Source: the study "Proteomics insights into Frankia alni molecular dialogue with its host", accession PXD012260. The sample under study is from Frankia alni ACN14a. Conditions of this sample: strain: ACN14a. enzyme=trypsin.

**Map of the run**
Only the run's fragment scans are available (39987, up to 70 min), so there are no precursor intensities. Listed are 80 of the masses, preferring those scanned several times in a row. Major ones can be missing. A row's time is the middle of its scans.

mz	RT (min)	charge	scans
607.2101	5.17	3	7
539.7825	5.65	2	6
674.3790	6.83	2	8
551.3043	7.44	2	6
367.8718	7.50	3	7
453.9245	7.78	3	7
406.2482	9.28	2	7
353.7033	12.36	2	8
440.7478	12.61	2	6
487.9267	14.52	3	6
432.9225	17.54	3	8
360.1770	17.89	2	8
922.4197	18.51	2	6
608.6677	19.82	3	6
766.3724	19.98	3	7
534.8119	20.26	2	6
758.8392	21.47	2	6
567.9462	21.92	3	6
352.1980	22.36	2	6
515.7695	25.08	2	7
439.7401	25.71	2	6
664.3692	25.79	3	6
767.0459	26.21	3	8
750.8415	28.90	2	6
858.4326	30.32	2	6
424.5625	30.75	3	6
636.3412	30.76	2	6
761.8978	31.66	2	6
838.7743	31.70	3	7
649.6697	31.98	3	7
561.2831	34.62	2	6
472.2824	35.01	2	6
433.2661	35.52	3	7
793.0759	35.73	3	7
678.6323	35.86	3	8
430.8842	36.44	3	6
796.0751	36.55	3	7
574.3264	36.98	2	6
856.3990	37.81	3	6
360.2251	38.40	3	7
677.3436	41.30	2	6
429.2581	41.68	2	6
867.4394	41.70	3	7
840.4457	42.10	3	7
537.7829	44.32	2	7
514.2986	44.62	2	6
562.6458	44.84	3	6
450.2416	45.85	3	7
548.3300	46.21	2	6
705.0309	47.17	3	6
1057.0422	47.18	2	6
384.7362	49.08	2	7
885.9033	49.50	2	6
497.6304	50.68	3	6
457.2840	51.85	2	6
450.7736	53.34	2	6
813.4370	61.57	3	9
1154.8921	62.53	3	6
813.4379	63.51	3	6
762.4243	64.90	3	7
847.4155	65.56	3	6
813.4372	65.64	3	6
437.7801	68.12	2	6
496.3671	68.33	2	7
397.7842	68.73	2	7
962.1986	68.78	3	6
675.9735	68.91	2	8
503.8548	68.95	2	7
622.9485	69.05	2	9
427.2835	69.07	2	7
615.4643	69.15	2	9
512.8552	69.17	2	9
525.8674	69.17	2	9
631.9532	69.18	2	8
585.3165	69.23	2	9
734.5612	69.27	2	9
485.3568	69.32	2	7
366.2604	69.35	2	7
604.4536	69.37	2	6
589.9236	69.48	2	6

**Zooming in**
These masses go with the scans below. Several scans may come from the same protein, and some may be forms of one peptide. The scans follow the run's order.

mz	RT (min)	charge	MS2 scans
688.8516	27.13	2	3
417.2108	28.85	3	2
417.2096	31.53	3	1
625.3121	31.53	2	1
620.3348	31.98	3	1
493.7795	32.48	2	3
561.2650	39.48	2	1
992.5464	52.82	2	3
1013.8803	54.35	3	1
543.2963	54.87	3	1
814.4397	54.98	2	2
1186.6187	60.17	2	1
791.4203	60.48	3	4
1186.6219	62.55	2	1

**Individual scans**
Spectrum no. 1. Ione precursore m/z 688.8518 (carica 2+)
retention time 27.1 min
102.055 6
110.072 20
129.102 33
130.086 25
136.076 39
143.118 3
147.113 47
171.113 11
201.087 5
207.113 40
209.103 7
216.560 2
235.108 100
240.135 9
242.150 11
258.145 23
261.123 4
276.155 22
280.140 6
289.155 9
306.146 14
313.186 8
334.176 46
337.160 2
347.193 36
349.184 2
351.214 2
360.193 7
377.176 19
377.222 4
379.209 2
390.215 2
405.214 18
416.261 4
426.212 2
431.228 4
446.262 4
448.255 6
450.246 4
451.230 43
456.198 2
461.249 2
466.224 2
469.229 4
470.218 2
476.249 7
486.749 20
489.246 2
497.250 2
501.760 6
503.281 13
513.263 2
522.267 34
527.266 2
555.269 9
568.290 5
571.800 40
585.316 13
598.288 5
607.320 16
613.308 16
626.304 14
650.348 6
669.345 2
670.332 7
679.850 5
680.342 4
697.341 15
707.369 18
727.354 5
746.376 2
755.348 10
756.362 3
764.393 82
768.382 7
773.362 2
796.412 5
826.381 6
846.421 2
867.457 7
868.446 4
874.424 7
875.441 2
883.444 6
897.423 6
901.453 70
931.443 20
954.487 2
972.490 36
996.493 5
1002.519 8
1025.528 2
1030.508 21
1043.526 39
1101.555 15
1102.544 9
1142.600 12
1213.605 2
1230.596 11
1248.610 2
Candidate: YAVAAHGGFGVAEK
Match probability: 99%
Identified fragments:
mz,ion
235.11,b2
764.39,y8
901.45,y9
147.11,y1
334.18,b3
451.23,y9++
207.11,a2
571.80,y12++
1043.53,y11
136.08,immonium Y
347.19,y3
972.49,y10
522.27,y11++
129.10,y1-H2O
130.09,y1-NH3
258.15,y2-H2O
276.16,y2
1030.51,b11
486.75,y10++
931.44,b10
110.07,immonium H
405.21,b4
707.37,y7
607.32,y13++
613.31,b6
1101.56,b12
503.28,y5
585.32,a6
1142.60,y12
242.15,int AVA
171.11,int AV
1230.60,b13
1002.52,a11
313.19,int AVAA
209.10,int AH
476.25,b5
874.42,b9
670.33,b7
102.06,immonium E
650.35,y6
883.44,y9-H2O
448.26,a5
280.14,int AAH
679.85,parent-H2O++
727.35,b8
201.09,int AE
680.34,parent-NH3++
446.26,y4
143.12,int AV-CO
513.26,y11-H2O++
846.42,a9
1025.53,y11-H2O
379.21,int VAAH
746.38,y8-H2O
337.16,int AAHG
466.22,b10++
954.49,y10-H2O

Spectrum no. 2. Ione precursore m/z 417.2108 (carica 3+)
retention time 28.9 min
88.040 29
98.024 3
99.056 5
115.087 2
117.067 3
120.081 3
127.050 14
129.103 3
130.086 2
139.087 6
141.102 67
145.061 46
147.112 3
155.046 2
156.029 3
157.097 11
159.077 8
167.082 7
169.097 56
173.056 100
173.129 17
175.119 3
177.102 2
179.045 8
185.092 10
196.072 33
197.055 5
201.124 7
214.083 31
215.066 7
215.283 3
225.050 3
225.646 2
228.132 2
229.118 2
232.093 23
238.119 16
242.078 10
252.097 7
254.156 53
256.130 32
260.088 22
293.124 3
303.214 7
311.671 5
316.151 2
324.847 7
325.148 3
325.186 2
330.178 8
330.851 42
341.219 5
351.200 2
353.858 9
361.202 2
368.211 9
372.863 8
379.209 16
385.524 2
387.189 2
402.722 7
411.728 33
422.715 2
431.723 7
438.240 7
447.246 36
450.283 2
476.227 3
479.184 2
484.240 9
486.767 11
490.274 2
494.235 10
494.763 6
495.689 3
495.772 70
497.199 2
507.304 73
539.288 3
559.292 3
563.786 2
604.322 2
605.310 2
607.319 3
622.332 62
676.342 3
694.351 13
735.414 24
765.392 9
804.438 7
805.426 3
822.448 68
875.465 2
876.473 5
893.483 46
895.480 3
Candidate: DGSPASLDGFRK
Match probability: 99%
Identified fragments:
mz,ion
173.06,b2
507.30,y4
495.77,y9++
822.45,y7
141.10,int PA-CO
622.33,y5
169.10,int PA
254.16,y4++
893.48,y8
145.06,a2
330.85,y9+++
447.25,y8++
411.73,y7++
256.13,int SPA
88.04,a1
735.41,y6
232.09,a3
260.09,b3
173.13,int SL-CO
238.12,int SPA-H2O
486.77,y9-H2O++
157.10,int SP-CO
185.09,int SP
242.08,b3-H2O
484.24,int PASLD
368.21,y6++
159.08,int AS
438.24,y8-H2O++
201.12,int SL
303.21,y2
167.08,int SP-H2O
804.44,y7-H2O
402.72,y7-H2O++
311.67,y5++
120.08,immonium F
129.10,y1-H2O
805.43,y7-NH3
539.29,y10++
559.29,y11-NH3++
476.23,int DGFR
147.11,y1
604.32,y5-H2O
490.27,y4-NH3
155.05,b2-H2O
229.12,int LD
450.28,y3
225.65,y3++
605.31,y5-NH3
316.15,int SLD
130.09,y1-NH3
497.20,b6-H2O
387.19,int ASLD

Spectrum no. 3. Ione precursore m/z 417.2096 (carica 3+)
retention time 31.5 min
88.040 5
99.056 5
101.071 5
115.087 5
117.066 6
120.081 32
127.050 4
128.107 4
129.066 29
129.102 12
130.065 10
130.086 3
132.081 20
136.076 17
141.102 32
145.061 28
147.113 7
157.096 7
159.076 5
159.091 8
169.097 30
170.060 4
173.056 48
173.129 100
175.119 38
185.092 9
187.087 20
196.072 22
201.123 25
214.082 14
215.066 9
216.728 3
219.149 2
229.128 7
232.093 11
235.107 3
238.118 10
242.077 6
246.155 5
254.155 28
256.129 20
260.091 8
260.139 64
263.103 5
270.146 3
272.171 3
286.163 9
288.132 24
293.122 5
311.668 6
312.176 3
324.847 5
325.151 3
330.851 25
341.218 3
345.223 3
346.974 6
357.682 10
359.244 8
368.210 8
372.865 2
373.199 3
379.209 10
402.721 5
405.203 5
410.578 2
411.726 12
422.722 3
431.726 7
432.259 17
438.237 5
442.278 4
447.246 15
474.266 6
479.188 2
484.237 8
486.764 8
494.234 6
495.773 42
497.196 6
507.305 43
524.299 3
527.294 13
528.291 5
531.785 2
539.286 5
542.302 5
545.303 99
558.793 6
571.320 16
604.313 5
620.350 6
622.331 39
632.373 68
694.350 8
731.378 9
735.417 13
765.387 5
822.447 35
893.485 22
Same precursor as scan 2, but 3 min later. The peaks in common include scan 2's y6++, y7, y7++, y8, y8++, y9++, y9+++ and y10++.
Candidate: DGSPASLDGFRK
Match probability: 99%
Identified fragments:
mz,ion
173.06,b2
507.31,y4
495.77,y9++
622.33,y5
822.45,y7
120.08,immonium F
145.06,a2
254.16,y4++
330.85,y9+++
893.49,y8
256.13,int SPA
447.25,y8++
735.42,y6
411.73,y7++
129.10,y1-H2O
232.09,a3
238.12,int SPA-H2O
260.09,b3
484.24,int PASLD
486.76,y9-H2O++
368.21,y6++
147.11,y1
497.20,b6-H2O
558.79,y11-H2O++
311.67,y5++
242.08,b3-H2O
539.29,y10++
402.72,y7-H2O++
604.31,y5-H2O
438.24,y8-H2O++
88.04,a1
130.09,y1-NH3

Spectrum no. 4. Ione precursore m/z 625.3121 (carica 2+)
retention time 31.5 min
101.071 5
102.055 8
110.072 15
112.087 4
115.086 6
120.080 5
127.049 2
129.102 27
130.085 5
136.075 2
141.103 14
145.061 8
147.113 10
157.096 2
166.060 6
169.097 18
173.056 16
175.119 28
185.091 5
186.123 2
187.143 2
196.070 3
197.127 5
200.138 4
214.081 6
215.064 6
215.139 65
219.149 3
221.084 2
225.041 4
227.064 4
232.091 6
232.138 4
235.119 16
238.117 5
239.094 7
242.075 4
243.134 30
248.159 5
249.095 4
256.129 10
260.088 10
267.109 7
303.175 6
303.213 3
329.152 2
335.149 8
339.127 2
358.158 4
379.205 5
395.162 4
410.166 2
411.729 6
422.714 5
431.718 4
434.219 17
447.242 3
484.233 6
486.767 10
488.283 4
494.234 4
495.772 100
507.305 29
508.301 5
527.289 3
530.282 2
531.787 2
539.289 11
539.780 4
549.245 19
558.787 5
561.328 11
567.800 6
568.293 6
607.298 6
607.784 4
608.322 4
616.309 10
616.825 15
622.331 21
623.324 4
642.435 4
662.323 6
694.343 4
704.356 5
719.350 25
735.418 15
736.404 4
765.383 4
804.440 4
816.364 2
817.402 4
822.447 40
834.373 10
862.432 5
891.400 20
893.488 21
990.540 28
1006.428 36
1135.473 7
Same neutral mass as scan 2, at another charge, but 3 min later. Shared peaks include that scan's y5, y6, y7, y7++, y8, y8++, y9++ and y10++.
Candidate: DGSPASLDGFRK
Match probability: 99%
Identified fragments:
mz,ion
495.77,y9++
822.45,y7
507.31,y4
990.54,y9
129.10,y1-H2O
622.33,y5
893.49,y8
173.06,b2
735.42,y6
539.29,y10++
260.09,b3
486.77,y9-H2O++
256.13,int SPA
616.31,parent-H2O++
147.11,y1
145.06,a2
411.73,y7++
567.80,y11++
232.09,a3
120.08,immonium F
130.09,y1-NH3
238.12,int SPA-H2O
112.09,immonium R-NH3
242.08,b3-H2O
804.44,y7-H2O
447.24,y8++
303.21,y2
339.13,b4-H2O
530.28,y10-H2O++
410.17,b5-H2O

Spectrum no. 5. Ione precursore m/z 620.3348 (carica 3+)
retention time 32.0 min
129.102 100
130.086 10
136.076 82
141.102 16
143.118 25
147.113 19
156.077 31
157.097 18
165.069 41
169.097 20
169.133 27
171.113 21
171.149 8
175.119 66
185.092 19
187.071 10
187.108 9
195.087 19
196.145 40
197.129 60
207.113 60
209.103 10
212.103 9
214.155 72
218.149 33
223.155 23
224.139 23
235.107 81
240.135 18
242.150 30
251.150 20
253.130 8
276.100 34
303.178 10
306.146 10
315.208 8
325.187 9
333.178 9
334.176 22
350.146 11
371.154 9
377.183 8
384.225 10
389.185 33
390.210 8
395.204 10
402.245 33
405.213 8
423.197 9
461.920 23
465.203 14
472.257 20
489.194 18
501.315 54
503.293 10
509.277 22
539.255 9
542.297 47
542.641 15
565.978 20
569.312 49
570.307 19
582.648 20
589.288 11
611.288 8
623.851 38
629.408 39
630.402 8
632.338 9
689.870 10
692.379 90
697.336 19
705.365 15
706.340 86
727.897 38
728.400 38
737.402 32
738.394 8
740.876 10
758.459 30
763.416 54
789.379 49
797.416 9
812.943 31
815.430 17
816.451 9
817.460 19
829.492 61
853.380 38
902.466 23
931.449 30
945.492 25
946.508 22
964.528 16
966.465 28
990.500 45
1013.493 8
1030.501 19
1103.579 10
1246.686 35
Against scan 1, the neutral mass is about 482.29 Da heavier. The peaks in common include that scan's b2, b3, b4, b10 and b11. Moved by the same mass, divided by the ion's charge: scan 1's y1 to 629.41 (y5 here), y2 to 758.46 (y6 here), y3 to 829.49 (y7 here), y8 to 1246.69 (y12 here), y9++ to 692.38 (y13++ here).
Candidate: YAVAAHGGFGVAEKVVQR
Match probability: 99%
Identified fragments:
mz,ion
692.38,y13++
136.08,immonium Y
235.11,b2
175.12,y1
829.49,y7
207.11,a2
763.42,y15++
501.32,y4
629.41,y5
728.40,y14++ iso1
727.90,y14++
623.85,y12++
1246.69,y12
402.25,y3
812.94,y16++
242.15,int AVA
931.45,b10
758.46,y6
509.28,y15+++
334.18,b3
565.98,y17+++
1030.50,b11
303.18,y2
405.21,b4
315.21,y5++
Another precursor seems to contribute: M[Oxidation]QIM[Oxidation]PFEDAK/2 at m/z 621.28, with y1 147.11, y2 218.15, b2 276.10, y3 333.18, b3 389.19, y6 706.34, y7 853.38, y8 966.47

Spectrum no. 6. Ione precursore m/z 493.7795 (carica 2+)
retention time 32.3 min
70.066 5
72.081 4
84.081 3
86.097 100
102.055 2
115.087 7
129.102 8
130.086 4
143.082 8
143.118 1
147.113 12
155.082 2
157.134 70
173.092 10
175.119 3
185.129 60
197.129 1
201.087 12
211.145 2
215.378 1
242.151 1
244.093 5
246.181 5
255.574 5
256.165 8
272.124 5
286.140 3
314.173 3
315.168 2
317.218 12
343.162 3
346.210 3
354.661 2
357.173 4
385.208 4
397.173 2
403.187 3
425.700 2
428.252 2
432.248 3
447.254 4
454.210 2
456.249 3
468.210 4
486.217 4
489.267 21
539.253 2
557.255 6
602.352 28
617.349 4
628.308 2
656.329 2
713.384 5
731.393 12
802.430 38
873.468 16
Candidate: LAAELGDAVK
Match probability: 99%
Identified fragments:
mz,ion
86.10,immonium L/I
157.13,a2
185.13,b2
802.43,y8
602.35,y6
489.27,y5
873.47,y9
201.09,int AE
731.39,y7
317.22,y3
147.11,y1
173.09,int AE-CO
256.17,b3
129.10,y1-H2O
143.08,int AA
115.09,int AA-CO
272.12,int AAE
246.18,y2
713.38,y7-H2O
244.09,int GDA
72.08,immonium V
130.09,y1-NH3
385.21,b4
343.16,int GDAV
286.14,int LGD
84.08,immonium K-NH3
314.17,int AEL
432.25,y4
102.06,immonium E

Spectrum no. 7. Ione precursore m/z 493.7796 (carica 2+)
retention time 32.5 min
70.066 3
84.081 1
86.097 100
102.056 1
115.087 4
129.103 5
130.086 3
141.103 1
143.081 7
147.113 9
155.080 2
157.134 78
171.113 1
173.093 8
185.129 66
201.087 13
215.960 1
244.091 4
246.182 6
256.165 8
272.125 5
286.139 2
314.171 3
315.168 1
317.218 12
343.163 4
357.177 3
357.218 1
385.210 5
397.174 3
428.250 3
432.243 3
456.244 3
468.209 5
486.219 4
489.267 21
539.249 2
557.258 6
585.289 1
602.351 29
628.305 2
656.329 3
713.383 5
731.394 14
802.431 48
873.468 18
Same precursor as scan 6 and at about the same time. The peaks in common include scan 6's y2, y3, y4, y5, y6, y7, y8 and y9.
Candidate: LAAELGDAVK
Match probability: 99%
Identified fragments:
mz,ion
86.10,immonium L/I
157.13,a2
185.13,b2
802.43,y8
602.35,y6
489.27,y5
873.47,y9
731.39,y7
201.09,int AE
317.22,y3
147.11,y1
256.17,b3
173.09,int AE-CO
143.08,int AA
246.18,y2
272.13,int AAE
129.10,y1-H2O
385.21,b4
713.38,y7-H2O
343.16,int GDAV
244.09,int GDA
115.09,int AA-CO
314.17,int AEL
357.18,int LGDA
432.24,y4
130.09,y1-NH3
286.14,int LGD
171.11,int LG
84.08,immonium K-NH3
102.06,immonium E

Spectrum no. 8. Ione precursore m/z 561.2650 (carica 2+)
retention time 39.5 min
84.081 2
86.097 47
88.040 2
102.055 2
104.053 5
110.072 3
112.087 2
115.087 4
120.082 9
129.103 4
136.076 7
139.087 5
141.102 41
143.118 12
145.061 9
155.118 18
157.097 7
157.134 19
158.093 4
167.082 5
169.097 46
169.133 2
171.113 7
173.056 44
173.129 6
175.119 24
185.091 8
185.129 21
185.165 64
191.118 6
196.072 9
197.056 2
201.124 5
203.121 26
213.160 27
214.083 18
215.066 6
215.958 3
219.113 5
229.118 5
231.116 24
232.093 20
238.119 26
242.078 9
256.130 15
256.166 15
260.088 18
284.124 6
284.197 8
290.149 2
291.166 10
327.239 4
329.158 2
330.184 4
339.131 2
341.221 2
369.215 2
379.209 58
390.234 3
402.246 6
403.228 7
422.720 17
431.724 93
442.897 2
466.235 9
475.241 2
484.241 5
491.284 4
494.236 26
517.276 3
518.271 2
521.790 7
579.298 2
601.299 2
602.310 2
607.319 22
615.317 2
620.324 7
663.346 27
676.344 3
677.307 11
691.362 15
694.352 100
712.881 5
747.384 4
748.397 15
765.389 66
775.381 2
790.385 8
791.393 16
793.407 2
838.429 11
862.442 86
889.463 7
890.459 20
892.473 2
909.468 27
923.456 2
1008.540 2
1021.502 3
Relative to scan 3, this peptide measures about 128.09 Da lighter. Recurring here: scan 3's b2 and b3. Shifted by that mass: scan 3's y4 to 379.21 (y3 here), y5 to 494.24 (y4 here), y6 to 607.32 (y5 here), y7 to 694.35 (y6 here), y8 to 765.39 (y7 here).
Candidate: DGSPASLDGFR
Match probability: 99%
Identified fragments:
mz,ion
694.35,y6
431.72,y8++
862.44,y8
765.39,y7
379.21,y3
86.10,immonium L/I
169.10,int PA
173.06,b2
141.10,int PA-CO
494.24,y4
238.12,int SPA-H2O
175.12,y1
607.32,y5
232.09,a3
260.09,b3
422.72,y8-H2O++
256.13,int SPA
145.06,a2
466.24,y9-H2O++
120.08,immonium F
242.08,b3-H2O
185.09,int SP
157.10,int SP-CO
173.13,int SL-CO
201.12,int SL
484.24,int PASLD
167.08,int SP-H2O
229.12,int LD
158.09,y1-NH3
747.38,y7-H2O
676.34,y6-H2O
339.13,b4-H2O
112.09,immonium R-NH3
369.22,int PASL
88.04,a1
475.24,y9++
Another precursor seems to contribute: VMVIC[Carbamidomethyl]DNLR/2 at m/z 560.29, with b2 231.12, b3 330.18, y3 402.25, y4 517.28, y5 677.31, y6 790.39

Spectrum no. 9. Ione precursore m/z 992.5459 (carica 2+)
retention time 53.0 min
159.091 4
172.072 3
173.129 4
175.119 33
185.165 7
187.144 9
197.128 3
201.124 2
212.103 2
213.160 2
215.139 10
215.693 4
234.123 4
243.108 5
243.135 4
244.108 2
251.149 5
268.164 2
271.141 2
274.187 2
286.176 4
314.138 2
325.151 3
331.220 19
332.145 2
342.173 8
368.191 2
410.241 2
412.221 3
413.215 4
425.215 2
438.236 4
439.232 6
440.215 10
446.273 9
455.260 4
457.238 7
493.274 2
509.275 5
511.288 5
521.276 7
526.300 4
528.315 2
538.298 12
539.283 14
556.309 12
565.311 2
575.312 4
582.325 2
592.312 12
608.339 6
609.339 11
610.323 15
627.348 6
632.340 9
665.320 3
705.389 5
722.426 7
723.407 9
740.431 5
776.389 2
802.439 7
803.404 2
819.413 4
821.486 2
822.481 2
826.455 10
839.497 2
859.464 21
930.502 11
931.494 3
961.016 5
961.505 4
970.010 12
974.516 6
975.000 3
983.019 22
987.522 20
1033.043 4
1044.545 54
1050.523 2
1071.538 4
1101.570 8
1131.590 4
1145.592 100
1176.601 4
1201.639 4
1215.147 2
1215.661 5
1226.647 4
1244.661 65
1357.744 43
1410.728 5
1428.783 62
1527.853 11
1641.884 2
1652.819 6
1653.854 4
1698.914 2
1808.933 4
Candidate: TLAGNVALVTGGAGGLGEATVR
Match probability: 99%
Identified fragments:
mz,ion
1145.59,y13
1244.66,y14
1428.78,y16
1044.55,y12
1357.74,y15
175.12,y1
859.46,y9
987.52,y11
610.32,b7-NH3
539.28,b6-NH3
538.30,b6-H2O
556.31,b6
930.50,y10
609.34,b7-H2O
1527.85,y17
440.22,b5-NH3
215.14,b2
187.14,a2
723.41,b8-NH3
632.34,y6
446.27,y4
802.44,y8
722.43,b8-H2O
457.24,b5
185.17,int LV-CO
439.23,b5-H2O
627.35,b7
740.43,b8
243.11,int AGN
286.18,b3
1226.65,y14-H2O
173.13,int VT-CO
575.31,y5
197.13,b2-H2O
172.07,int GN
1698.91,y19
274.19,y2
271.14,int GNV
201.12,int VT
1641.88,y18
839.50,b9
528.32,a6
213.16,int LV
821.49,b9-H2O
268.16,b3-H2O

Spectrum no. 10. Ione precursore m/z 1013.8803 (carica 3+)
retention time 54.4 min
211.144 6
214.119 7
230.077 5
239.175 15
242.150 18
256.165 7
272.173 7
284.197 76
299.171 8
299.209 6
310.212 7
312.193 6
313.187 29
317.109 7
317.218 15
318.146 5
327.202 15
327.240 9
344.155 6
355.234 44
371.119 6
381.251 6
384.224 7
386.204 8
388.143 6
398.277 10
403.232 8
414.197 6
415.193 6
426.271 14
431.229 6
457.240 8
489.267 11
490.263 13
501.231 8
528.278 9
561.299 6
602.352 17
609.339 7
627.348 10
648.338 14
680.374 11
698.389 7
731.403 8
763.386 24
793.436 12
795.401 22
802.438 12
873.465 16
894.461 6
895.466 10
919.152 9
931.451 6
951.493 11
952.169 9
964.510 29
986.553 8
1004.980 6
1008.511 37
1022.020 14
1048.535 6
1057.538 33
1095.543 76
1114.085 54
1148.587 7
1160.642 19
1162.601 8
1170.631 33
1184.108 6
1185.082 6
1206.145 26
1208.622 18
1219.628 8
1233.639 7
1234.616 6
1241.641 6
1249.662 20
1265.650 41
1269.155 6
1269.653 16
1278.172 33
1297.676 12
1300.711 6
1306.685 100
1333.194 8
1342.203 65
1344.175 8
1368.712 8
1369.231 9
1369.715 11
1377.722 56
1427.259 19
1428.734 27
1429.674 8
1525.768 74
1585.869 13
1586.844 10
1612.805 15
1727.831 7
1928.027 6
Candidate: AIVAAGGSAIIADLNDERGEKLAAELGDAVK selected as M+2
Match probability: 99%
Identified fragments:
mz,ion
1306.69,y26++
284.20,b3
1342.20,y27++
1377.72,y28++
1114.09,y21++
355.23,b4
1057.54,y20++
1278.17,y25++
1170.63,y22++
964.51,y18++
1206.15,y23++
1249.66,y24++
1427.26,y29++
242.15,int VAA
602.35,y6
873.47,y9
1269.65,y25-NH3++
317.22,y3
1022.02,y19++
426.27,b5
1585.87,y15
1297.68,y26-H2O++
793.44,y15++
802.44,y8
680.37,b9-H2O
489.27,y5
398.28,a5
627.35,b8
327.24,a4
1368.71,y28-H2O++
1333.19,y27-H2O++
731.40,y7
986.55,y10
299.17,int VAAG
256.17,int LAA
698.39,b9
609.34,b8-H2O
1928.03,y18
414.20,int ADLN
1300.71,y13
1048.54,y20-H2O++
299.21,y3-H2O
1269.16,y25-H2O++
230.08,int ND

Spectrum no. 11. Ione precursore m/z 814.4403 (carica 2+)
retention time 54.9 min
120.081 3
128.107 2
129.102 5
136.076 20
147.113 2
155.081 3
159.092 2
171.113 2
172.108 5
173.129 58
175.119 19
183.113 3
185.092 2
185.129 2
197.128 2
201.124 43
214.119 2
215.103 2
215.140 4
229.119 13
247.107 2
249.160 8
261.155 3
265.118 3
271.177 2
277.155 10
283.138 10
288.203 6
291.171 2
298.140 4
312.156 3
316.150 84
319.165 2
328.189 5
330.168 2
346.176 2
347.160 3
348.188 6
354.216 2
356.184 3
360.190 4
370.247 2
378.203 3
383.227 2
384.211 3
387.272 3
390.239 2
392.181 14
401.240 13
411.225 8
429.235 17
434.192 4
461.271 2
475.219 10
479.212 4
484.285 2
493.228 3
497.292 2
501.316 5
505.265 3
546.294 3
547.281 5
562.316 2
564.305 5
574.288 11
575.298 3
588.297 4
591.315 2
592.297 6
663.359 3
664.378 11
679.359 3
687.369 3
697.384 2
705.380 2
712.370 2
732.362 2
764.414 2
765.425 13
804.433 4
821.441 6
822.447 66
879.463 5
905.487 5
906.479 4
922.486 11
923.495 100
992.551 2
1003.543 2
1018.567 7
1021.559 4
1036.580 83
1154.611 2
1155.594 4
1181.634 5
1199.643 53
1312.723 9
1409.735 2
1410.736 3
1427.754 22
Candidate: TVDLYLTGTYNVLR
Match probability: 99%
Identified fragments:
mz,ion
923.50,y8
316.15,b3
1036.58,y9
822.45,y7
173.13,a2
1199.64,y10
201.12,b2
1427.75,y12
136.08,immonium Y
175.12,y1
429.24,b4
392.18,int DLY
229.12,int DL
765.43,y6
401.24,a4
664.38,y5
574.29,b5-H2O
277.16,int LY
1312.72,y11
249.16,int LY-CO
411.23,b4-H2O
1018.57,y9-H2O
288.20,y2
592.30,b5
905.49,y8-H2O
1181.63,y10-H2O
564.31,a5
501.32,y4
328.19,int VDL
298.14,b3-H2O
360.19,int YLT-H2O
215.14,int LT
804.43,y7-H2O
183.11,b2-H2O
378.20,int YLT
687.37,b6-H2O
1410.74,y12-NH3
387.27,y3
505.27,int DLYL
265.12,int TY
1409.74,y12-H2O
271.18,y2-NH3
215.10,int VD
370.25,y3-NH3
247.11,int TY-H2O
705.38,b6
591.32,y10-H2O++
484.29,y4-NH3
214.12,int NV
197.13,int LT-H2O
390.24,int LYL

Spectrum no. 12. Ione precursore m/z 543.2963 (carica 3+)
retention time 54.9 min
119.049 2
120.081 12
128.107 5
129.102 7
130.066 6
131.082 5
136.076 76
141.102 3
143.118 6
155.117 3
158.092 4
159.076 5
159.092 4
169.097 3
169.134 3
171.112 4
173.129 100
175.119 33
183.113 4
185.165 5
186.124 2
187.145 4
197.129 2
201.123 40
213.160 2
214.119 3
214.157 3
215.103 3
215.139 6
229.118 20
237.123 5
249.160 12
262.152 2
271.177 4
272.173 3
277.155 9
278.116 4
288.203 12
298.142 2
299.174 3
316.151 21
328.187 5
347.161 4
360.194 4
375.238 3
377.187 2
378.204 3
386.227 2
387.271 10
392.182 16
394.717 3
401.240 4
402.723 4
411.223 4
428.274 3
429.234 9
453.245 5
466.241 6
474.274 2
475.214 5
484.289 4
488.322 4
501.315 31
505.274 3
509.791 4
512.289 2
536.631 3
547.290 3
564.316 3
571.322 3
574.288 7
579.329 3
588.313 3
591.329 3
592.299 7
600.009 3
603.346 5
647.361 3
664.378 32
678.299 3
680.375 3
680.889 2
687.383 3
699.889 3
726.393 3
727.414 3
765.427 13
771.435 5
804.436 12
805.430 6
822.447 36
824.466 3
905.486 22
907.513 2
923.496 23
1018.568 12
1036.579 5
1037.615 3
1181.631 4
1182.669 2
Same neutral mass as scan 11, in a different charge state and at about the same time. Shared peaks include scan 11's y2, y3, y4, y5, y6, y7, y8 and y9.
Candidate: TVDLYLTGTYNVLR
Match probability: 99%
Identified fragments:
mz,ion
173.13,a2
136.08,immonium Y
201.12,b2
822.45,y7
175.12,y1
664.38,y5
501.32,y4
923.50,y8
905.49,y8-H2O
316.15,b3
229.12,int DL
392.18,int DLY
765.43,y6
288.20,y2
249.16,int LY-CO
804.44,y7-H2O
1018.57,y9-H2O
387.27,y3
277.16,int LY
429.23,b4
574.29,b5-H2O
592.30,b5
215.14,int LT
453.25,y8-H2O++
159.08,int TG
131.08,int TG-CO
328.19,int VDL
185.17,int VL-CO
1036.58,y9
484.29,y4-NH3
1181.63,y10-H2O
187.15,int LT-CO
271.18,y2-NH3
401.24,a4
183.11,b2-H2O
158.09,y1-NH3
278.12,int YN
411.22,b4-H2O
402.72,y7-H2O++
360.19,int YLT-H2O
509.79,y9-H2O++
214.12,int NV
378.20,int YLT
215.10,int VD
298.14,b3-H2O
197.13,int LT-H2O
186.12,int NV-CO
213.16,int VL

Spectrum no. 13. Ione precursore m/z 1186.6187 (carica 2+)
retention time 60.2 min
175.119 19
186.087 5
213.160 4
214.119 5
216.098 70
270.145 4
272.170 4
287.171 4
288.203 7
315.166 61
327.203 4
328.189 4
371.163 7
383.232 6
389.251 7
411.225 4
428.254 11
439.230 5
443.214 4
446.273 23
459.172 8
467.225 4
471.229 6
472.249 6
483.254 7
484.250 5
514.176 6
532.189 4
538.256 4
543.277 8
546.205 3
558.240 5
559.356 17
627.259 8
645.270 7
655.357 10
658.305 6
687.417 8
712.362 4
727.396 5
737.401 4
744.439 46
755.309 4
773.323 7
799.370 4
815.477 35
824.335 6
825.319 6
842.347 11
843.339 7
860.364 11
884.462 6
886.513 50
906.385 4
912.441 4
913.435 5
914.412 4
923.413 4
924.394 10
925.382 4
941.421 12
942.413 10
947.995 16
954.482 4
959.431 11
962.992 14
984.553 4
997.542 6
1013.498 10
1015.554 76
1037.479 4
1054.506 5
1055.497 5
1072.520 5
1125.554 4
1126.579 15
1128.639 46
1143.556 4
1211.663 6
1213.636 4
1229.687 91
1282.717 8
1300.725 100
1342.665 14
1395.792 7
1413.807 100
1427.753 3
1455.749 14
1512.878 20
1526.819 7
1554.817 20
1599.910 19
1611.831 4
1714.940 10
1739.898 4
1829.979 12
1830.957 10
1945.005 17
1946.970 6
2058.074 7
Candidate: TNVLDDDSVLATIEAAGQLGTLR
Match probability: 99%
Identified fragments:
mz,ion
1300.73,y13
1413.81,y14
1229.69,y12
1015.55,y10
216.10,b2
315.17,b3
886.51,y9
744.44,y7
1128.64,y11
815.48,y8
446.27,y4
1512.88,y15
175.12,y1
1599.91,y16
1945.01,y19
559.36,y5
941.42,b9-H2O
842.35,b8-H2O
959.43,b9
860.36,b8
428.25,b4
1714.94,y17
942.41,b9-NH3
1282.72,y13-H2O
543.28,b5
459.17,int LDDD
687.42,y6
1395.79,y14-H2O
843.34,b8-NH3
288.20,y2
2058.07,y20
389.25,y3
997.54,y10-H2O
658.31,b6
1072.52,b10
1055.50,b10-NH3
186.09,int GQ
1054.51,b10-H2O
214.12,int NV
213.16,int VL
287.17,a3
411.23,b4-NH3
327.20,int NVL
1125.55,b11-H2O
1143.56,b11
443.21,int VLDD
328.19,int VLD

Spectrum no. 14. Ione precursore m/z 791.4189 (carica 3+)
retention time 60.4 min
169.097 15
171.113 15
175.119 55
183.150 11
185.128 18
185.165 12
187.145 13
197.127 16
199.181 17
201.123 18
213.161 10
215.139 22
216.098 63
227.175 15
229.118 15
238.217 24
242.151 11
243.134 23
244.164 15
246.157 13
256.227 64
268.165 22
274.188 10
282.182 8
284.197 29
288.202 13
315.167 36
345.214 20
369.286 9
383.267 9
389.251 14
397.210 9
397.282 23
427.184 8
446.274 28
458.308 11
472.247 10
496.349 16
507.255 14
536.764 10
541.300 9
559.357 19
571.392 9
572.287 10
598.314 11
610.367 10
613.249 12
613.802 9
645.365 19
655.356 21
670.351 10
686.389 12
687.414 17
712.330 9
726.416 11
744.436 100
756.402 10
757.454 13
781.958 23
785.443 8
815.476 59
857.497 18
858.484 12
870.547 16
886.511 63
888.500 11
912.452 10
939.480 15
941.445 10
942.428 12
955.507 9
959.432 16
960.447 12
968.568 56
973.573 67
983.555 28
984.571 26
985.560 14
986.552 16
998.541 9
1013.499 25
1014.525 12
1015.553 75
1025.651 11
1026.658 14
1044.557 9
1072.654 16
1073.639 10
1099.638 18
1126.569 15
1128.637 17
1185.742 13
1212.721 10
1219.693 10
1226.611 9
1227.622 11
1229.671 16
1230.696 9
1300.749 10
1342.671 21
The same neutral mass as scan 13, at another charge and at about the same time. Recurring here: that scan's y4, y5, y6, y7, y8, y9, y10 and y11.
Candidate: TNVLDDDSVLATIEAAGQLGTLR
Match probability: 99%
Identified fragments:
mz,ion
744.44,y7
1015.55,y10
886.51,y9
216.10,b2
815.48,y8
175.12,y1
315.17,b3
284.20,int VLA
446.27,y4
559.36,y5
1128.64,y11
687.41,y6
959.43,b9
389.25,y3
288.20,y2

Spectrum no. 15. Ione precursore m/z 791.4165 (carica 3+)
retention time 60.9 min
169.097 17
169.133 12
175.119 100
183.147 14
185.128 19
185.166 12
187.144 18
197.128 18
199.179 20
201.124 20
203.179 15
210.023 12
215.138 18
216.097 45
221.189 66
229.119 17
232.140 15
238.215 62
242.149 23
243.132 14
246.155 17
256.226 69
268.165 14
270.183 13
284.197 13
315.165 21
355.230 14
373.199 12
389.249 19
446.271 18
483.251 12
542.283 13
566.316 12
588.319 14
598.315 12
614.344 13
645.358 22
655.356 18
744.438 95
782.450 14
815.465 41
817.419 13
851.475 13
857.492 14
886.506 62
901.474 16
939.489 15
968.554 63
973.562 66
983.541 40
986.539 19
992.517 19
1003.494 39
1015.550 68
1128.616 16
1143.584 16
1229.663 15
The same neutral mass as scan 13, in a different charge state. Recurring here: scan 13's b3, y1, y3, y4, y7, y8, y9 and y10.
Candidate: TNVLDDDSVLATIEAAGQLGTLR
Match probability: 99%
Identified fragments:
mz,ion
175.12,y1
744.44,y7
1015.55,y10
886.51,y9
216.10,b2
815.47,y8
315.17,b3
389.25,y3
446.27,y4
284.20,int VLA

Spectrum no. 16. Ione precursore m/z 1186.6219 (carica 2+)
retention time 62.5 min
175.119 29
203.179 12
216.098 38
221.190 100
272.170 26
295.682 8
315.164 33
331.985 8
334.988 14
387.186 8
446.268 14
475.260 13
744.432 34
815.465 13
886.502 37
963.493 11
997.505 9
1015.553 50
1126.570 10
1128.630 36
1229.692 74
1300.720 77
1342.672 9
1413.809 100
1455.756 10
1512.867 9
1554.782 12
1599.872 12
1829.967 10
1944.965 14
The same neutral mass as scan 15, in a different charge state, but 2 min later. Recurring here: scan 15's b2, b3, y1, y4, y7, y8, y9 and y10.
Candidate: TNVLDDDSVLATIEAAGQLGTLR
Match probability: 99%
Identified fragments:
mz,ion
1413.81,y14
1300.72,y13
1229.69,y12
1015.55,y10
216.10,b2
886.50,y9
1128.63,y11
744.43,y7
315.16,b3
175.12,y1
446.27,y4
1944.97,y19
815.47,y8
1829.97,y18
1512.87,y15

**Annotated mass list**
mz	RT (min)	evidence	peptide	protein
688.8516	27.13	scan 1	YAVAAHGGFGVAEK	3-hydroxyacyl-CoA dehydrogenase type II (Short-chain type dehydrogenase/reductase) (Q0RJZ9)
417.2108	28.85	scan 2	DGSPASLDGFRK	3-hydroxyacyl-CoA dehydrogenase type II (Short-chain type dehydrogenase/reductase) (Q0RJZ9)
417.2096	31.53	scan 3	DGSPASLDGFRK	3-hydroxyacyl-CoA dehydrogenase type II (Short-chain type dehydrogenase/reductase) (Q0RJZ9)
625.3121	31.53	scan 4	DGSPASLDGFRK	3-hydroxyacyl-CoA dehydrogenase type II (Short-chain type dehydrogenase/reductase) (Q0RJZ9)
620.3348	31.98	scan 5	YAVAAHGGFGVAEKVVQR	3-hydroxyacyl-CoA dehydrogenase type II (Short-chain type dehydrogenase/reductase) (Q0RJZ9)
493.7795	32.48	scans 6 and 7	LAAELGDAVK	3-hydroxyacyl-CoA dehydrogenase type II (Short-chain type dehydrogenase/reductase) (Q0RJZ9)
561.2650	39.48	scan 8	DGSPASLDGFR	3-hydroxyacyl-CoA dehydrogenase type II (Short-chain type dehydrogenase/reductase) (Q0RJZ9)
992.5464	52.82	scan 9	TLAGNVALVTGGAGGLGEATVR	3-hydroxyacyl-CoA dehydrogenase type II (Short-chain type dehydrogenase/reductase) (Q0RJZ9)
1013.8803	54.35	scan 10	AIVAAGGSAIIADLNDERGEKLAAELGDAVK selected as M+2	3-hydroxyacyl-CoA dehydrogenase type II (Short-chain type dehydrogenase/reductase) (Q0RJZ9)
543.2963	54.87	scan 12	TVDLYLTGTYNVLR	3-hydroxyacyl-CoA dehydrogenase type II (Short-chain type dehydrogenase/reductase) (Q0RJZ9)
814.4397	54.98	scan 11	TVDLYLTGTYNVLR	3-hydroxyacyl-CoA dehydrogenase type II (Short-chain type dehydrogenase/reductase) (Q0RJZ9)
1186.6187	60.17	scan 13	TNVLDDDSVLATIEAAGQLGTLR	3-hydroxyacyl-CoA dehydrogenase type II (Short-chain type dehydrogenase/reductase) (Q0RJZ9)
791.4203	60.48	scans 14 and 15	TNVLDDDSVLATIEAAGQLGTLR	3-hydroxyacyl-CoA dehydrogenase type II (Short-chain type dehydrogenase/reductase) (Q0RJZ9)
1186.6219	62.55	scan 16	TNVLDDDSVLATIEAAGQLGTLR	3-hydroxyacyl-CoA dehydrogenase type II (Short-chain type dehydrogenase/reductase) (Q0RJZ9)

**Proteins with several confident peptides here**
- Scans 1, 2, 3, 4, 5, 6, 7, 8, 9, 10, 11, 12, 13, 14, 15 and 16: 9 peptides of 3-hydroxyacyl-CoA dehydrogenase type II (Short-chain type dehydrogenase/reductase) (FRAAL3518, Q0RJZ9). These scans cover residues 2-54 and 58-124 of its 256 residues.